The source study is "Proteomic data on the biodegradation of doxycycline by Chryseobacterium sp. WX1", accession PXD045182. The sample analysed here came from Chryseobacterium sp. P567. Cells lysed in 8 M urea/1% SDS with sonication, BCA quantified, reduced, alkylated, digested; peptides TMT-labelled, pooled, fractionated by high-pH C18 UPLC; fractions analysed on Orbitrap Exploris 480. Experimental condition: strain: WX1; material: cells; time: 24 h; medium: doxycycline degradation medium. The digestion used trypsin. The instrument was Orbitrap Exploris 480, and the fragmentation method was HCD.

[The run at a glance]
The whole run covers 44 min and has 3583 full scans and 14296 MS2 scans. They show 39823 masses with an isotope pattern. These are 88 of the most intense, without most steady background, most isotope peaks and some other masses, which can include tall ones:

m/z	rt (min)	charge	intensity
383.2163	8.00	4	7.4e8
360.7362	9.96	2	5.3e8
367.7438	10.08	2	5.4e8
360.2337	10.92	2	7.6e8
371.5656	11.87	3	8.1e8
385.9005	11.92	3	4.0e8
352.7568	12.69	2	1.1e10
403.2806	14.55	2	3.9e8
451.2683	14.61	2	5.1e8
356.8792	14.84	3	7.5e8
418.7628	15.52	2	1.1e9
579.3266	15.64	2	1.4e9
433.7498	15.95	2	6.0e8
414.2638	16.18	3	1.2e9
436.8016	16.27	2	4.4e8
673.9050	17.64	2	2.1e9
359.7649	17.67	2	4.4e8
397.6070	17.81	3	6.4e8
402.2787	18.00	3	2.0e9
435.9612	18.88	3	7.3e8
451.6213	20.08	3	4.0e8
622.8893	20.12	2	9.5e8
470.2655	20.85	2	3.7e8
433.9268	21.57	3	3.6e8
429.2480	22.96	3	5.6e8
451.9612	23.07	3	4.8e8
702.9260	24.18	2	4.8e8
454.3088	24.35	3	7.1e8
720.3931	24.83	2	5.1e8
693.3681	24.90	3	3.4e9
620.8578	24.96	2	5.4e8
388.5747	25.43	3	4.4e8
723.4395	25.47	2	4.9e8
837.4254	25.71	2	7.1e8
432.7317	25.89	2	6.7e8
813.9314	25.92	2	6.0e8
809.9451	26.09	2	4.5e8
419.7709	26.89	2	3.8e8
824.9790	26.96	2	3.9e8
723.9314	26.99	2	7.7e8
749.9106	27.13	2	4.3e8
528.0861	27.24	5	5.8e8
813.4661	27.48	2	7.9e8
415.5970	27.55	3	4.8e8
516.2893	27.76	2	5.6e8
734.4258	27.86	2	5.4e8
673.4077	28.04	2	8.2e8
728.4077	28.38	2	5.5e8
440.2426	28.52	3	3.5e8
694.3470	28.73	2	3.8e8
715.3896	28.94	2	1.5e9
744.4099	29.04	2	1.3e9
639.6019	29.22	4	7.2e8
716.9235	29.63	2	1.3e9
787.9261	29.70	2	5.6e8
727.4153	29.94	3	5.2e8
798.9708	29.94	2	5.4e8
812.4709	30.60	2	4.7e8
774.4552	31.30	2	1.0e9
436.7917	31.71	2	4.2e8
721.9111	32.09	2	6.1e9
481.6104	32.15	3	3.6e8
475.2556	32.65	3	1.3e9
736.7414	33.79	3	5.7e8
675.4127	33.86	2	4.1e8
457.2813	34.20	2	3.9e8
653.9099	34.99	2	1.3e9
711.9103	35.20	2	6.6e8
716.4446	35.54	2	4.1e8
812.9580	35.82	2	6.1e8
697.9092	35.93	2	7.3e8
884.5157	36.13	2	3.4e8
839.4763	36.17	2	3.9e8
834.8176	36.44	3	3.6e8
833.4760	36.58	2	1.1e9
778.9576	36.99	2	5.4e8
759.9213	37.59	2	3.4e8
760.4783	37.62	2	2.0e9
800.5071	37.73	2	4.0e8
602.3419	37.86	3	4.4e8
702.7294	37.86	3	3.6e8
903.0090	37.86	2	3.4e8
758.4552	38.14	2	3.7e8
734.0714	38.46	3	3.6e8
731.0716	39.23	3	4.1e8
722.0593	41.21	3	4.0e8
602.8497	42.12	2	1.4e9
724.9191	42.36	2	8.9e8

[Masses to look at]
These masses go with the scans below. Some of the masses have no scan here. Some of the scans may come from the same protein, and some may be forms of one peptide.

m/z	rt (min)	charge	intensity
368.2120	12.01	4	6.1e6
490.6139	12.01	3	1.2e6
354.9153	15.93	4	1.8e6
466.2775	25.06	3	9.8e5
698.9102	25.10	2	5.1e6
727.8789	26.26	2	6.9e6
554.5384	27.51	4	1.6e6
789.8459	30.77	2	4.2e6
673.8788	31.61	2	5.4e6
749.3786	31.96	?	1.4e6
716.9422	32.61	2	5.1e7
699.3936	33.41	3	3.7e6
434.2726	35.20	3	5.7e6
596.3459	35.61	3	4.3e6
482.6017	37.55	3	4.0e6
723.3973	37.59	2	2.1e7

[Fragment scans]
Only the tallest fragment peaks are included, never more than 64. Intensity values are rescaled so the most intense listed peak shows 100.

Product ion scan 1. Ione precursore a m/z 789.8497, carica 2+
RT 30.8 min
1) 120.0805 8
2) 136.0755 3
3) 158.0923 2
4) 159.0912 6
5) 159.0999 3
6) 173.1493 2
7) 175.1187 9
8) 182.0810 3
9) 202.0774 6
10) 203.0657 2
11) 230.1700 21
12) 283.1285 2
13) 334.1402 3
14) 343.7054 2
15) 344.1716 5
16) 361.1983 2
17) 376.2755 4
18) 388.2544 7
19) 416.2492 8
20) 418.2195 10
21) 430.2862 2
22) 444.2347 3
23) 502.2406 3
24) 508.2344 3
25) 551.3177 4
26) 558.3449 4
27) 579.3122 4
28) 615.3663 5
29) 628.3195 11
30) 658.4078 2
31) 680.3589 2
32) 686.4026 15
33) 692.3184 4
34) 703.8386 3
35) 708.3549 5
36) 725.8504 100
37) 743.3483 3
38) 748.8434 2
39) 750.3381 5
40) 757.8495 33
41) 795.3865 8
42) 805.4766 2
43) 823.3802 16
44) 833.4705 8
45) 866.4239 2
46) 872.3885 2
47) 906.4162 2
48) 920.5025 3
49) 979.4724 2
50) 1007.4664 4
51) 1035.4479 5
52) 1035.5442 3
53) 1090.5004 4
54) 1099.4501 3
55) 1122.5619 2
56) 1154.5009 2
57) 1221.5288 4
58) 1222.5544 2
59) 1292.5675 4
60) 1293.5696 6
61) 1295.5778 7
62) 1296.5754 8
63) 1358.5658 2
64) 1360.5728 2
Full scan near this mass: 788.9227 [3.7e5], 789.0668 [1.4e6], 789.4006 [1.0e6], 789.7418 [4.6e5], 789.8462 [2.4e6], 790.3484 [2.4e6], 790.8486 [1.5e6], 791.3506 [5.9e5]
Proposed peptides:
1) (tmt)-WYEDM(ox)TM(ox)WR	high, 99%
Peak assignments: precursor-CH4SO++ = 757.8495, intact tag = 230.1700, b4+ = 823.3802, y1+ = 175.1187, a4+ = 795.3865, b1+ = 416.2492, a1+ = 388.2544, immonium W = 159.0912, y2-NH3+ = 344.1716, b3+ = 708.3549, b2+ = 579.3122, b6-CH4SO+ = 1007.4664, y5-CH4SO+ = 692.3184, a2+ = 551.3177, immonium Y = 136.0755, y3-CH4SO+ = 444.2347, y8-CH4SO+ = 1099.4501, y3+ = 508.2344, y2+ = 361.1983, b5-CH4SO+ = 906.4162, y1-NH3+ = 158.0923, a3+ = 680.3589, b7-CH4SO+ = 1154.5009

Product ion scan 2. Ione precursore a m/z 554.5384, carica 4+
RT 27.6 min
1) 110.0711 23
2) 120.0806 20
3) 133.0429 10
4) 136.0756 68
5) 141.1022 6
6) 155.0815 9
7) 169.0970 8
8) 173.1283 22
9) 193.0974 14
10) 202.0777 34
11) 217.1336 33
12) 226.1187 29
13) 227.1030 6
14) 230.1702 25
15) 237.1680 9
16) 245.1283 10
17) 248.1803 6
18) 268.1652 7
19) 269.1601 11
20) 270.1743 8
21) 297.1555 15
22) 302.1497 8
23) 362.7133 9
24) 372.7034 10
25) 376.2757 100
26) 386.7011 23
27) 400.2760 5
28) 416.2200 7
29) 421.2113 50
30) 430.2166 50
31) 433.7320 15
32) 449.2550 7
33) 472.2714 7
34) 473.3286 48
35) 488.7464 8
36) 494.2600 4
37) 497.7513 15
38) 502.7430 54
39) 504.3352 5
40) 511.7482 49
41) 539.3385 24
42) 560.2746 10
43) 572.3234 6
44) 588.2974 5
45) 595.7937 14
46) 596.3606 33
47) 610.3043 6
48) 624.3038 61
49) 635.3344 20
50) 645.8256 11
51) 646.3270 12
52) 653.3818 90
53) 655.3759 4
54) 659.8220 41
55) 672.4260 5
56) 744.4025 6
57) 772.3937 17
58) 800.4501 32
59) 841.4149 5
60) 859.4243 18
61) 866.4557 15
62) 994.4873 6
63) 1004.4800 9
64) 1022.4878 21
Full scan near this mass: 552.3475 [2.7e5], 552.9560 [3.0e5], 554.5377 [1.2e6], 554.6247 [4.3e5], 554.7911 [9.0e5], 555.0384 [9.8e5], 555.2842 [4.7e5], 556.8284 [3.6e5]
Proposed peptides:
1) (tmt)-NQYHSYPAGAPFGGYK(tmt)	high, 99%
Peak assignments: y1+ = 376.2757, y4+ = 653.3818, immonium Y = 136.0756, b9++ = 624.3038, b6-H2O++ = 502.7430, b5-H2O++ = 421.2113, b5++ = 430.2166, b6++ = 511.7482, b10++ = 659.8220, PF-CO internal = 217.1336, y3+ = 596.3606, y5+ = 800.4501, PAG internal = 226.1187, intact tag = 230.1702, y2+ = 539.3385, immonium H = 110.0711, b4++ = 386.7011, b6+ = 1022.4878, immonium F = 120.0806, b3+ = 635.3344, b5+ = 859.4243, b4+ = 772.3937, PAGA internal = 297.1555, b8++ = 595.7937, b7++ = 560.2746, PF internal = 245.1283, b6-H2O+ = 1004.4800, y2++ = 270.1743, PFG internal = 302.1497, PA internal = 169.0970, b2+ = 472.2714, y6++ = 449.2550, PA-CO internal = 141.1022, a6+ = 994.4873, a4+ = 744.4025, b5-H2O+ = 841.4149

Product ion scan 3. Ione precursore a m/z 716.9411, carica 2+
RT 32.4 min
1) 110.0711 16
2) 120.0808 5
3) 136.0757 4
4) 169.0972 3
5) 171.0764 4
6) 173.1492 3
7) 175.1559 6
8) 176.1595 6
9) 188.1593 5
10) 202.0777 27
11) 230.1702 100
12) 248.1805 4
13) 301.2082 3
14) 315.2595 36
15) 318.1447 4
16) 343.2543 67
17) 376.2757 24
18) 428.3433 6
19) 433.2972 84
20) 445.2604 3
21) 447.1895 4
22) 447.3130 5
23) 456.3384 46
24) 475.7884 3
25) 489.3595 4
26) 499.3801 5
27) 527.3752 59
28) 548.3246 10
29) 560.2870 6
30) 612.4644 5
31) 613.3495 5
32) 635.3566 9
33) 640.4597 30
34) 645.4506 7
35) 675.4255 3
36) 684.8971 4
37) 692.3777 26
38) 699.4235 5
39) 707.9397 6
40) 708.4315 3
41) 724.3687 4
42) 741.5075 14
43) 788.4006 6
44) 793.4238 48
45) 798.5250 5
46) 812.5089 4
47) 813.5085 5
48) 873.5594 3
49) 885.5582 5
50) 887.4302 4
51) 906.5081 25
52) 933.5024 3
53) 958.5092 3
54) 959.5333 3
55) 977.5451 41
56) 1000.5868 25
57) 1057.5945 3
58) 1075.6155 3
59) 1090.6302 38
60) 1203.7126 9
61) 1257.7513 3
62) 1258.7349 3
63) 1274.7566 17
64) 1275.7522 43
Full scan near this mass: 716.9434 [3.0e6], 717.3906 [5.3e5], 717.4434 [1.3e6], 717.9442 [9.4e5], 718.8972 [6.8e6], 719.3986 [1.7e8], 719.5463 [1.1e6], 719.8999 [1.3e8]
Proposed peptides:
1) (tmt)-IIAITGSN(deam)GK(tmt)	high, 99%
Peak assignments: intact tag = 230.1702, y2+ = 433.2972, b1+ = 343.2543, b3+ = 527.3752, y6+ = 793.4238, b2+ = 456.3384, y8+ = 977.5451, y9+ = 1090.6302, a1+ = 315.2595, b4+ = 640.4597, y5+ = 692.3777, y7+ = 906.5081, b8+ = 1000.5868, y1+ = 376.2757, b5+ = 741.5075, y3+ = 548.3246, y4+ = 635.3566, precursor-H2O++ = 707.9397, a2+ = 428.3433, b7+ = 885.5582, a4+ = 612.4644, b6+ = 798.5250, a3+ = 499.3801, precursor-NH3++ = 708.4315, y8-H2O+ = 959.5333

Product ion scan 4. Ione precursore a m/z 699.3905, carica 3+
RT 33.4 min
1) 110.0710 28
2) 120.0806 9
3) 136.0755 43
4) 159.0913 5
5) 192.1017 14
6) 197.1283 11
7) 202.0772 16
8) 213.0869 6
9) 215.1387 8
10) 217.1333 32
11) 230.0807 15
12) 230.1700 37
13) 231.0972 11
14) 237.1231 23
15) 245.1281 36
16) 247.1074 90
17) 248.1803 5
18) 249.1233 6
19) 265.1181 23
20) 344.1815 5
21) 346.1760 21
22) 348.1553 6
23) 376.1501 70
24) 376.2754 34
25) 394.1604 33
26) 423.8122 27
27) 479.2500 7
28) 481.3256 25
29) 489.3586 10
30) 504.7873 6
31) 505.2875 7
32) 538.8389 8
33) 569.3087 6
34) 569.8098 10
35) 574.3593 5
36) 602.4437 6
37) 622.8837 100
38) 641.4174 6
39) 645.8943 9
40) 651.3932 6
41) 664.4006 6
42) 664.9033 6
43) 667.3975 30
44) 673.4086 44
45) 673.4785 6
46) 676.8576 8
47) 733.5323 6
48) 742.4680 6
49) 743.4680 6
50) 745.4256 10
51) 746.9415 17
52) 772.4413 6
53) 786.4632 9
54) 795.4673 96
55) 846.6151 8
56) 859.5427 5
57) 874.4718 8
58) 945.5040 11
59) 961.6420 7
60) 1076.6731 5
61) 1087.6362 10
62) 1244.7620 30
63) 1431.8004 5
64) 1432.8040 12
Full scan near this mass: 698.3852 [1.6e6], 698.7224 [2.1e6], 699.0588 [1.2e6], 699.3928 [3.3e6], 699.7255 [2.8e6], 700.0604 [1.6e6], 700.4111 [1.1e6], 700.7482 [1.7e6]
Proposed peptides:
1) YTEIPFTPADDLK(tmt)K(tmt)	high, 99%
Peak assignments: y7++ = 622.8837, y10++ = 795.4673, b2-H2O+ = 247.1074, b3-H2O+ = 376.1501, y8++ = 673.4086, immonium Y = 136.0755, intact tag = 230.1700, PF internal = 245.1281, y1+ = 376.2754, b3+ = 394.1604, PF-CO internal = 217.1333, y7+ = 1244.7620, y3++ = 423.8122, y4++ = 481.3256, a2+ = 237.1231, b2+ = 265.1181, PFT internal = 346.1760, y9++ = 746.9415, TE internal = 231.0972, y10-H2O++ = 786.4632, immonium F = 120.0806, y3+ = 846.6151, y5++ = 538.8389, y4+ = 961.6420, TE-H2O internal = 213.0869, y8-H2O++ isotope = 664.9033, FT internal = 249.1233, y2+ = 733.5323, y8-H2O++ = 664.4006, y6++ = 574.3593, TEI internal = 344.1815, y5+ = 1076.6731

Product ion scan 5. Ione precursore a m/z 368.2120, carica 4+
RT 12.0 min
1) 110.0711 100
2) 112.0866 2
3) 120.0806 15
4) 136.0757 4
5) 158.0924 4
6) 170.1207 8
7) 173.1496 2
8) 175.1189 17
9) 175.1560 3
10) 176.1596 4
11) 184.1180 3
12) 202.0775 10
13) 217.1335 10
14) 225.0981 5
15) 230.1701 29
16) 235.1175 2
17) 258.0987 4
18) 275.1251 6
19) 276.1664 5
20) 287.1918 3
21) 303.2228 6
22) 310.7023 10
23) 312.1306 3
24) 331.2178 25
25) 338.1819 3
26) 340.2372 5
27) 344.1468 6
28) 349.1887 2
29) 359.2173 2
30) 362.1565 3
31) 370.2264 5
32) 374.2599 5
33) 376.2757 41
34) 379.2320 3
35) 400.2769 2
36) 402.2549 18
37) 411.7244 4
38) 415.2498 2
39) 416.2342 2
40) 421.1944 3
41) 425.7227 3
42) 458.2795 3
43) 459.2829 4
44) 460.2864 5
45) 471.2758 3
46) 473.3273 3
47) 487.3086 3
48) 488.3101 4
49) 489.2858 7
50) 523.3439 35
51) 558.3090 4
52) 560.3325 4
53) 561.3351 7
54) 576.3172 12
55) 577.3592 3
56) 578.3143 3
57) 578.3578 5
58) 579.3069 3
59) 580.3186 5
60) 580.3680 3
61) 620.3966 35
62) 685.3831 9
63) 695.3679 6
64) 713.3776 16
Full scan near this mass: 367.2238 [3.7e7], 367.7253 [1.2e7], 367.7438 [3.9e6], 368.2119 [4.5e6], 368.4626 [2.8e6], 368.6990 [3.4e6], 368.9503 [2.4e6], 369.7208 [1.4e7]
Proposed peptides:
1) (tmt)-TASSHHPFK(tmt)	high, 99%
Peak assignments: immonium H = 110.0711, y1+ = 376.2757, y3+ = 620.3966, y2+ = 523.3439, intact tag = 230.1701, b1+ = 331.2178, b2+ = 402.2549, b5+ = 713.3776, immonium F = 120.0806, b4+ = 576.3172, y3++ = 310.7023, a5+ = 685.3831, b3+ = 489.2858, HH internal = 275.1251, a1+ = 303.2228, SHH-H2O internal = 344.1468, b5-H2O+ = 695.3679, SH internal = 225.0981, a2+ = 374.2599, b4-H2O+ = 558.3090, b3-H2O+ = 471.2758, y4++ = 379.2320, SSH internal = 312.1306, b6++ = 425.7227, SHH internal = 362.1565, HP internal = 235.1175

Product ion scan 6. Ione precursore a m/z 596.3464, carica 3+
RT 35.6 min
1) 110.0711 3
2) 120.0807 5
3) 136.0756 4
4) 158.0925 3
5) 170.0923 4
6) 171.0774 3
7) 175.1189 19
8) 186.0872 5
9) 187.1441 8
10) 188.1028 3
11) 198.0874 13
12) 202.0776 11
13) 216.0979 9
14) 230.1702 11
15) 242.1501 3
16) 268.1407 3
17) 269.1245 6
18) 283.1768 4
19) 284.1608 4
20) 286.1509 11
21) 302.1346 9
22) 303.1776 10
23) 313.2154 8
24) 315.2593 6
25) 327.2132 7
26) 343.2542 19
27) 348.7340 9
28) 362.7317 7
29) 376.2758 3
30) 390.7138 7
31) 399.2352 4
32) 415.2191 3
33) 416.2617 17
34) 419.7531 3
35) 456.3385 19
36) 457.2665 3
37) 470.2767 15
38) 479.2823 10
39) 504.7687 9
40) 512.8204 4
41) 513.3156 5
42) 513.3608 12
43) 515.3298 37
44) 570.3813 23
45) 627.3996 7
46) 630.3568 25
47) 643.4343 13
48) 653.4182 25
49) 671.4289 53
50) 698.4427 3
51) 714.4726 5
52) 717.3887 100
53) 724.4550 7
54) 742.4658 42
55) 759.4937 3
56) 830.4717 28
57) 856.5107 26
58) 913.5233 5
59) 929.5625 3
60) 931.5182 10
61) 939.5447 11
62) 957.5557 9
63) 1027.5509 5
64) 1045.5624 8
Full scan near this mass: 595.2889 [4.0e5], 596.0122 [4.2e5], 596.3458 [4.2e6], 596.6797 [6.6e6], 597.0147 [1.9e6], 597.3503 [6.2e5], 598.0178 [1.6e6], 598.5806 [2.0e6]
Proposed peptides:
1) (tmt)-IIGGTANTISDVIQR	high, 99%
Peak assignments: y6+ = 717.3887, b5+ = 671.4289, b6+ = 742.4658, y4+ = 515.3298, y7+ = 830.4717, b7+ = 856.5107, b5-H2O+ = 653.4182, y5+ = 630.3568, b4+ = 570.3813, y1+ = 175.1189, b2+ = 456.3385, b1+ = 343.2542, y3+ = 416.2617, NT-H2O internal = 198.0874, a5+ = 643.4343, b3+ = 513.3608, intact tag = 230.1702, b8-H2O+ = 939.5447, y2-NH3+ = 286.1509, y8+ = 931.5182, y2+ = 303.1776, b8+ = 957.5557, SDV internal = 302.1346, NT internal = 216.0979, y9+ = 1045.5624, b6-H2O+ = 724.4550, a1+ = 315.2593, y9-H2O+ = 1027.5509, a6+ = 714.4726, AN internal = 186.0872, y3-NH3+ = 399.2352, NT-CO internal = 188.1028, ISDV internal = 415.2191, IQ internal = 242.1501, y1-NH3+ = 158.0925, a8+ = 929.5625

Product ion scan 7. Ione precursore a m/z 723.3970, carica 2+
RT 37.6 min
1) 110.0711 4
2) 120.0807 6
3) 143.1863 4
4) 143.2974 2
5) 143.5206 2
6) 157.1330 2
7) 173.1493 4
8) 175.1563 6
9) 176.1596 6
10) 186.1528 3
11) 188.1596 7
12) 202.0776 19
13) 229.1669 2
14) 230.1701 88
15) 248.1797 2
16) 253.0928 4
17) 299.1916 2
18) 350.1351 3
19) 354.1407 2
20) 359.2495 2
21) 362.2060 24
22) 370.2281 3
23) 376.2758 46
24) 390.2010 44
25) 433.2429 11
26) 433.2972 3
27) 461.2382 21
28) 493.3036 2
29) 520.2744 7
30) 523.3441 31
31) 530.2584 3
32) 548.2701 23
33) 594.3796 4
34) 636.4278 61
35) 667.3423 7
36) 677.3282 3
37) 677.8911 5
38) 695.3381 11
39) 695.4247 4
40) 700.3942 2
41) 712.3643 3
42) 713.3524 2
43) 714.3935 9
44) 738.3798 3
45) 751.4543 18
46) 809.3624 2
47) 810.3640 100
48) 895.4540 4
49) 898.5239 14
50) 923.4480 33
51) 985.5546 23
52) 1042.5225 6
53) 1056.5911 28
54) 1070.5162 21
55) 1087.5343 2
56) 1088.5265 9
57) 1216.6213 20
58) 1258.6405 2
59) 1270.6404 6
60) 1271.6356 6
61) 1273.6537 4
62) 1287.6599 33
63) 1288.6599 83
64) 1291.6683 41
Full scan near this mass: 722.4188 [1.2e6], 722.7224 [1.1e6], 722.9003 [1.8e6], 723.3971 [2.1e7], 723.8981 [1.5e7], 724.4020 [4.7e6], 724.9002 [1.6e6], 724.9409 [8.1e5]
Proposed peptides:
1) (tmt)-C(cam)ASFDLFK(tmt)	high, 99%
Peak assignments: b5+ = 810.3640, intact tag = 230.1701, y3+ = 636.4278, y1+ = 376.2758, b1+ = 390.2010, b6+ = 923.4480, y2+ = 523.3441, y7+ = 1056.5911, a1+ = 362.2060, b3+ = 548.2701, y6+ = 985.5546, b2+ = 461.2382, b7+ = 1070.5162, y4+ = 751.4543, y5+ = 898.5239, b4+ = 695.3381, a2+ = 433.2429, precursor-H2O++ = 714.3935, a4+ = 667.3423, a3+ = 520.2744, immonium F = 120.0807, a7+ = 1042.5225, a6+ = 895.4540, b4-H2O+ = 677.3282, SFD internal = 350.1351, b3-H2O+ = 530.2584, y1-NH3+ = 359.2495

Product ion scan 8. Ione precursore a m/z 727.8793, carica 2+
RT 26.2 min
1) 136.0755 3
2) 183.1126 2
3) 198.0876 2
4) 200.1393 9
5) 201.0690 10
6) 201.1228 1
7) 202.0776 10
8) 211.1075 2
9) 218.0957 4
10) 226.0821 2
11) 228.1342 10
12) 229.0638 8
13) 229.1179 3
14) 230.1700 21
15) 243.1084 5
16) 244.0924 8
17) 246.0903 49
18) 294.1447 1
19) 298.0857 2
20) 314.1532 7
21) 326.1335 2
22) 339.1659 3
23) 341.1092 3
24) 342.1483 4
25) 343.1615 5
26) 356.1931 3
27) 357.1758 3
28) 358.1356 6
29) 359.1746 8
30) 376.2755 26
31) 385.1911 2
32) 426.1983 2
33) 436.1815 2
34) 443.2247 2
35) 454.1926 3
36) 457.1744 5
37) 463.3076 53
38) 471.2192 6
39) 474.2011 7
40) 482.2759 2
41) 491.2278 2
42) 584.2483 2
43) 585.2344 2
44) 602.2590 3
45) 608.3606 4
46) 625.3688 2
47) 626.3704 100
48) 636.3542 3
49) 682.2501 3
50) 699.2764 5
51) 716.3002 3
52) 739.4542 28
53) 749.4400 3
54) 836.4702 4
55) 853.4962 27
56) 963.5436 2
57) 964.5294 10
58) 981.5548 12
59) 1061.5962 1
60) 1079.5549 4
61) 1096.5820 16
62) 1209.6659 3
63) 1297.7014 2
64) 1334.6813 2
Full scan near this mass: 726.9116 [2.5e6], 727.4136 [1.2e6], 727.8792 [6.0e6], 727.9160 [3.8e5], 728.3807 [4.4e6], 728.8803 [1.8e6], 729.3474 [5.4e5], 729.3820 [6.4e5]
Proposed peptides:
1) MNLDQNIYSK(tmt)	high, 99%
Peak assignments: y3+ = 626.3704, y2+ = 463.3076, b2+ = 246.0903, y4+ = 739.4542, y5+ = 853.4962, y1+ = 376.2755, intact tag = 230.1700, y7+ = 1096.5820, y6+ = 981.5548, y6-NH3+ = 964.5294, NL internal = 228.1342, NL-CO internal = 200.1393, b3+ = 359.1746, DQ internal = 244.0924, b2-NH3+ = 229.0638, b4+ = 474.2011, NLDQ internal = 471.2192, DQN internal = 358.1356, NLD internal = 343.1615, b4-NH3+ = 457.1744, QN internal = 243.1084, b6-NH3+ = 699.2764, y5-NH3+ = 836.4702, y3-H2O+ = 608.3606, b3-NH3+ = 342.1483, y7-NH3+ = 1079.5549, a2+ = 218.0957, LD internal = 229.1179, LDQ internal = 357.1758, b5+ = 602.2590, y8+ = 1209.6659, b6+ = 716.3002, QNI internal = 356.1931, immonium Y = 136.0755, y6-H2O+ = 963.5436, y6-H2O++ = 482.2759, b5-NH3+ = 585.2344, b5-H2O+ = 584.2483, LD-CO internal = 201.1228

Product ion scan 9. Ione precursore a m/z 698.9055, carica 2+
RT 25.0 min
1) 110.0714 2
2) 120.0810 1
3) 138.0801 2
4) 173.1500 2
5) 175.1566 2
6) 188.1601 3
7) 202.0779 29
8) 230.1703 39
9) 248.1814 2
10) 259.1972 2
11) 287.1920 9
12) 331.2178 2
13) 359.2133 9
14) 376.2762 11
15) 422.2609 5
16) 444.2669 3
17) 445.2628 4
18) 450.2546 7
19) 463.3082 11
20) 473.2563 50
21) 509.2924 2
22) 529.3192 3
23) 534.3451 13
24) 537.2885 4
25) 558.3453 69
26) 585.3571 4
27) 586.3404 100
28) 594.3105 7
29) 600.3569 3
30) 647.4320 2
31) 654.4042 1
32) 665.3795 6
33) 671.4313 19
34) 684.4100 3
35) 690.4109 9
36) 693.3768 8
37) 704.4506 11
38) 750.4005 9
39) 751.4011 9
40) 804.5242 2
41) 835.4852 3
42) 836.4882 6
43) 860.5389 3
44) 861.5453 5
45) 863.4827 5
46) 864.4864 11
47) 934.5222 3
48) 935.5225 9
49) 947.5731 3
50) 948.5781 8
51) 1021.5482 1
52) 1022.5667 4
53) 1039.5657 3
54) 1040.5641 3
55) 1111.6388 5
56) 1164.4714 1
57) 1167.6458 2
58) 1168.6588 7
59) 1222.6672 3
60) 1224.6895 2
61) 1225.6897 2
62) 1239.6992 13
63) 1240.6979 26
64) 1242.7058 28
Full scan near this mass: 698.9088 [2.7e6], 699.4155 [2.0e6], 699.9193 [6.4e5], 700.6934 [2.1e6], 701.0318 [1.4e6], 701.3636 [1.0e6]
Proposed peptides:
1) (tmt)-GYSGVGIASK(tmt)	fairly high, 90%
Peak assignments: intact tag = 230.1703, y3+ = 534.3451, y1+ = 376.2762, y5+ = 704.4506, y2+ = 463.3082, b6+ = 750.4005, b1+ = 287.1920, b5+ = 693.3768, b4+ = 594.3105, b2+ = 450.2546, a5+ = 665.3795, a2+ = 422.2609, b7+ = 863.4827, b3+ = 537.2885, y8+ = 947.5731, y7+ = 860.5389, a7+ = 835.4852, b8+ = 934.5222, a1+ = 259.1972, y4+ = 647.4320, a3+ = 509.2924, b9+ = 1021.5482

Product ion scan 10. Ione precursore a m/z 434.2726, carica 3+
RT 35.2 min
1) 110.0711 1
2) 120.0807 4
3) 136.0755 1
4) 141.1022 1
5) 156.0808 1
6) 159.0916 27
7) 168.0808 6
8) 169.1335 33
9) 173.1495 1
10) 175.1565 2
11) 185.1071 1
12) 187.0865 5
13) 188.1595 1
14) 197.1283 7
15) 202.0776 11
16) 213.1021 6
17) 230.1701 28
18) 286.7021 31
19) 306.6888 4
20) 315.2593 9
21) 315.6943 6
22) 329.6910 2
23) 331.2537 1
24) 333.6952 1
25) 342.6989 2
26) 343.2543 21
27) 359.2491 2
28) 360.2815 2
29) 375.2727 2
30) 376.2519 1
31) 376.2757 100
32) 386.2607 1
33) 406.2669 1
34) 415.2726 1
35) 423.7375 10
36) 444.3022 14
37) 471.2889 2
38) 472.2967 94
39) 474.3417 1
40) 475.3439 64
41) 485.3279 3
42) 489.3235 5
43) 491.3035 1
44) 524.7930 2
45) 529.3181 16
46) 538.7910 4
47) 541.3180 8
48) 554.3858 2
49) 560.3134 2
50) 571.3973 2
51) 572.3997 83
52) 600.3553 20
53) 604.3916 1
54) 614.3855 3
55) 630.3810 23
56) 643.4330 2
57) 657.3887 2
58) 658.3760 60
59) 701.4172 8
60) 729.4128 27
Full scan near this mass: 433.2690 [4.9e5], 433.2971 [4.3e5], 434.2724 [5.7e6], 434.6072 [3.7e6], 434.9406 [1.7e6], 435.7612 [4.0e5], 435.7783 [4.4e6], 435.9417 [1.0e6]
Proposed peptides:
1) (tmt)-LEWAPVK(tmt)	fairly high, 90%
Peak assignments: y1+ = 376.2757, b2+ = 472.2967, y3+ = 572.3997, y2+ = 475.3439, b3+ = 658.3760, PV-CO internal = 169.1335, y3++ = 286.7021, intact tag = 230.1701, b4+ = 729.4128, immonium W = 159.0916, a3+ = 630.3810, b1+ = 343.2543, a2+ = 444.3022, a1+ = 315.2593, a4+ = 701.4172, PV internal = 197.1283, y1-NH3+ = 359.2491, y4+ = 643.4330, y3-H2O+ = 554.3858

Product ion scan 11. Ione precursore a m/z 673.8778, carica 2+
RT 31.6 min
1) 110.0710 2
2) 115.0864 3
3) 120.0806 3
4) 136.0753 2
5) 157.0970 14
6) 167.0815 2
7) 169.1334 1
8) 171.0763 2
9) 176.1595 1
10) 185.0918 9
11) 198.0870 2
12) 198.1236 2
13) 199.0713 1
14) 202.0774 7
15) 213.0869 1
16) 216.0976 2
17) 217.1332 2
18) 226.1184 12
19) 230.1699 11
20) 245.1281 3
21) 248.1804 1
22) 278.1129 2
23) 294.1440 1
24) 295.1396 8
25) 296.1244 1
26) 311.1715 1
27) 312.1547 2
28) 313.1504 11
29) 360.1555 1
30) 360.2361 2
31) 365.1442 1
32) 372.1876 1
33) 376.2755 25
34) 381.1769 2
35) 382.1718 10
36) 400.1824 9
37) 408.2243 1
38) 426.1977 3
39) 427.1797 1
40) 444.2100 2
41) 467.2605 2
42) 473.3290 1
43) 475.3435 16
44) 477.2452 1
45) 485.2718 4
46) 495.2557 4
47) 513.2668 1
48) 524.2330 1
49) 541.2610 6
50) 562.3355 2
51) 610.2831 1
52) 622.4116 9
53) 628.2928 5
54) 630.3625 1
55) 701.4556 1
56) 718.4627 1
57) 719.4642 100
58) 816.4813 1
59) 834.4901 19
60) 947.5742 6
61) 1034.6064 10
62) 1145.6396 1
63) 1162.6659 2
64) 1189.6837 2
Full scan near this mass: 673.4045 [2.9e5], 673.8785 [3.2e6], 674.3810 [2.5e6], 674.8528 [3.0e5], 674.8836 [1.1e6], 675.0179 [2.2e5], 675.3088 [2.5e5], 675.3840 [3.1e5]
Proposed peptides:
1) SPQSLDPFVK(tmt)	high, 99%
Peak assignments: y4+ = 719.4642, y1+ = 376.2755, y5+ = 834.4901, y2+ = 475.3435, a2+ = 157.0970, PQ internal = 226.1184, intact tag = 230.1699, b3+ = 313.1504, b4-H2O+ = 382.1718, y7+ = 1034.6064, b4+ = 400.1824, y3+ = 622.4116, b2+ = 185.0918, b3-H2O+ = 295.1396, PQSLD internal = 541.2610, y6+ = 947.5742, b6+ = 628.2928, b5-H2O+ = 495.2557, a5+ = 485.2718, immonium F = 120.0806, PF internal = 245.1281, y8+ = 1162.6659, QS internal = 216.0976, PQ-CO internal = 198.1236, PF-CO internal = 217.1332, b2-H2O+ = 167.0815, QS-H2O internal = 198.0870, QSLD internal = 444.2100, a4+ = 372.1876, y8-NH3+ = 1145.6396, b6-H2O+ = 610.2831, y5-H2O+ = 816.4813, DPF internal = 360.1555, b5+ = 513.2668, DP internal = 213.0869, y4-H2O+ = 701.4556, y9++ = 630.3625, b3-NH3+ = 296.1244

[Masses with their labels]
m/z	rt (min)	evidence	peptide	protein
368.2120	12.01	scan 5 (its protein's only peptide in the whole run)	(tmt)-TASSHHPFK(tmt)	LTA synthase family protein (A0A411DK09) (rests on one peptide)
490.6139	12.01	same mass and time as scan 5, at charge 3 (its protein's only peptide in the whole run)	(tmt)-TASSHHPFK(tmt)	LTA synthase family protein (A0A411DK09) (rests on one peptide)
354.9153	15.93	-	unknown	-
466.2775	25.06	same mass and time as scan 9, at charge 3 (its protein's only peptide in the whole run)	(tmt)-GYSGVGIASK(tmt)	Exodeoxyribonuclease III (A0A0N0IUP5) (rests on one peptide)
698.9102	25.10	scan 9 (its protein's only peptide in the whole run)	(tmt)-GYSGVGIASK(tmt)	Exodeoxyribonuclease III (A0A0N0IUP5) (rests on one peptide)
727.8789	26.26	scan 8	MNLDQNIYSK(tmt)	Type VI secretion system baseplate subunit TssF (A0A411DIB3)
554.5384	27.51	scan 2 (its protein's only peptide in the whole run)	(tmt)-NQYHSYPAGAPFGGYK(tmt)	Aldehyde dehydrogenase (A0A411DJ84) (rests on one peptide)
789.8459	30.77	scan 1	(tmt)-WYEDM(ox)TM(ox)WR	pdhA
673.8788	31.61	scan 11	SPQSLDPFVK(tmt)	Type VI secretion system baseplate subunit TssF (A0A411DIB3)
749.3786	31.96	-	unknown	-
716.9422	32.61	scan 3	(tmt)-IIAITGSN(deam)GK(tmt)	murD
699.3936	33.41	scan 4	YTEIPFTPADDLK(tmt)K(tmt)	Type VI secretion system baseplate subunit TssF (A0A411DIB3)
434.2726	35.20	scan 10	(tmt)-LEWAPVK(tmt)	Uncharacterized protein (A0A411DPQ5)
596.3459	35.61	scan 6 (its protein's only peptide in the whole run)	(tmt)-IIGGTANTISDVIQR	thiE (rests on one peptide)
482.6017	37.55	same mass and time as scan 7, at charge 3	(tmt)-C(cam)ASFDLFK(tmt)	murD
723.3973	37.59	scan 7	(tmt)-C(cam)ASFDLFK(tmt)	murD

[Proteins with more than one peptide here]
- Scans 3 and 7: 2 peptides of UDP-N-acetylmuramoylalanine--D-glutamate ligase (murD, A0A411DSA5, Chryseobacterium indologenes). These scans cover residues 103-112 and 419-426 of its 445 residues.
- Scans 4, 8 and 11: 3 peptides of Type VI secretion system baseplate subunit TssF (EU348_02690, A0A411DIB3, Chryseobacterium indologenes). These scans cover residues 1-10, 29-38 and 372-385 of its 627 residues.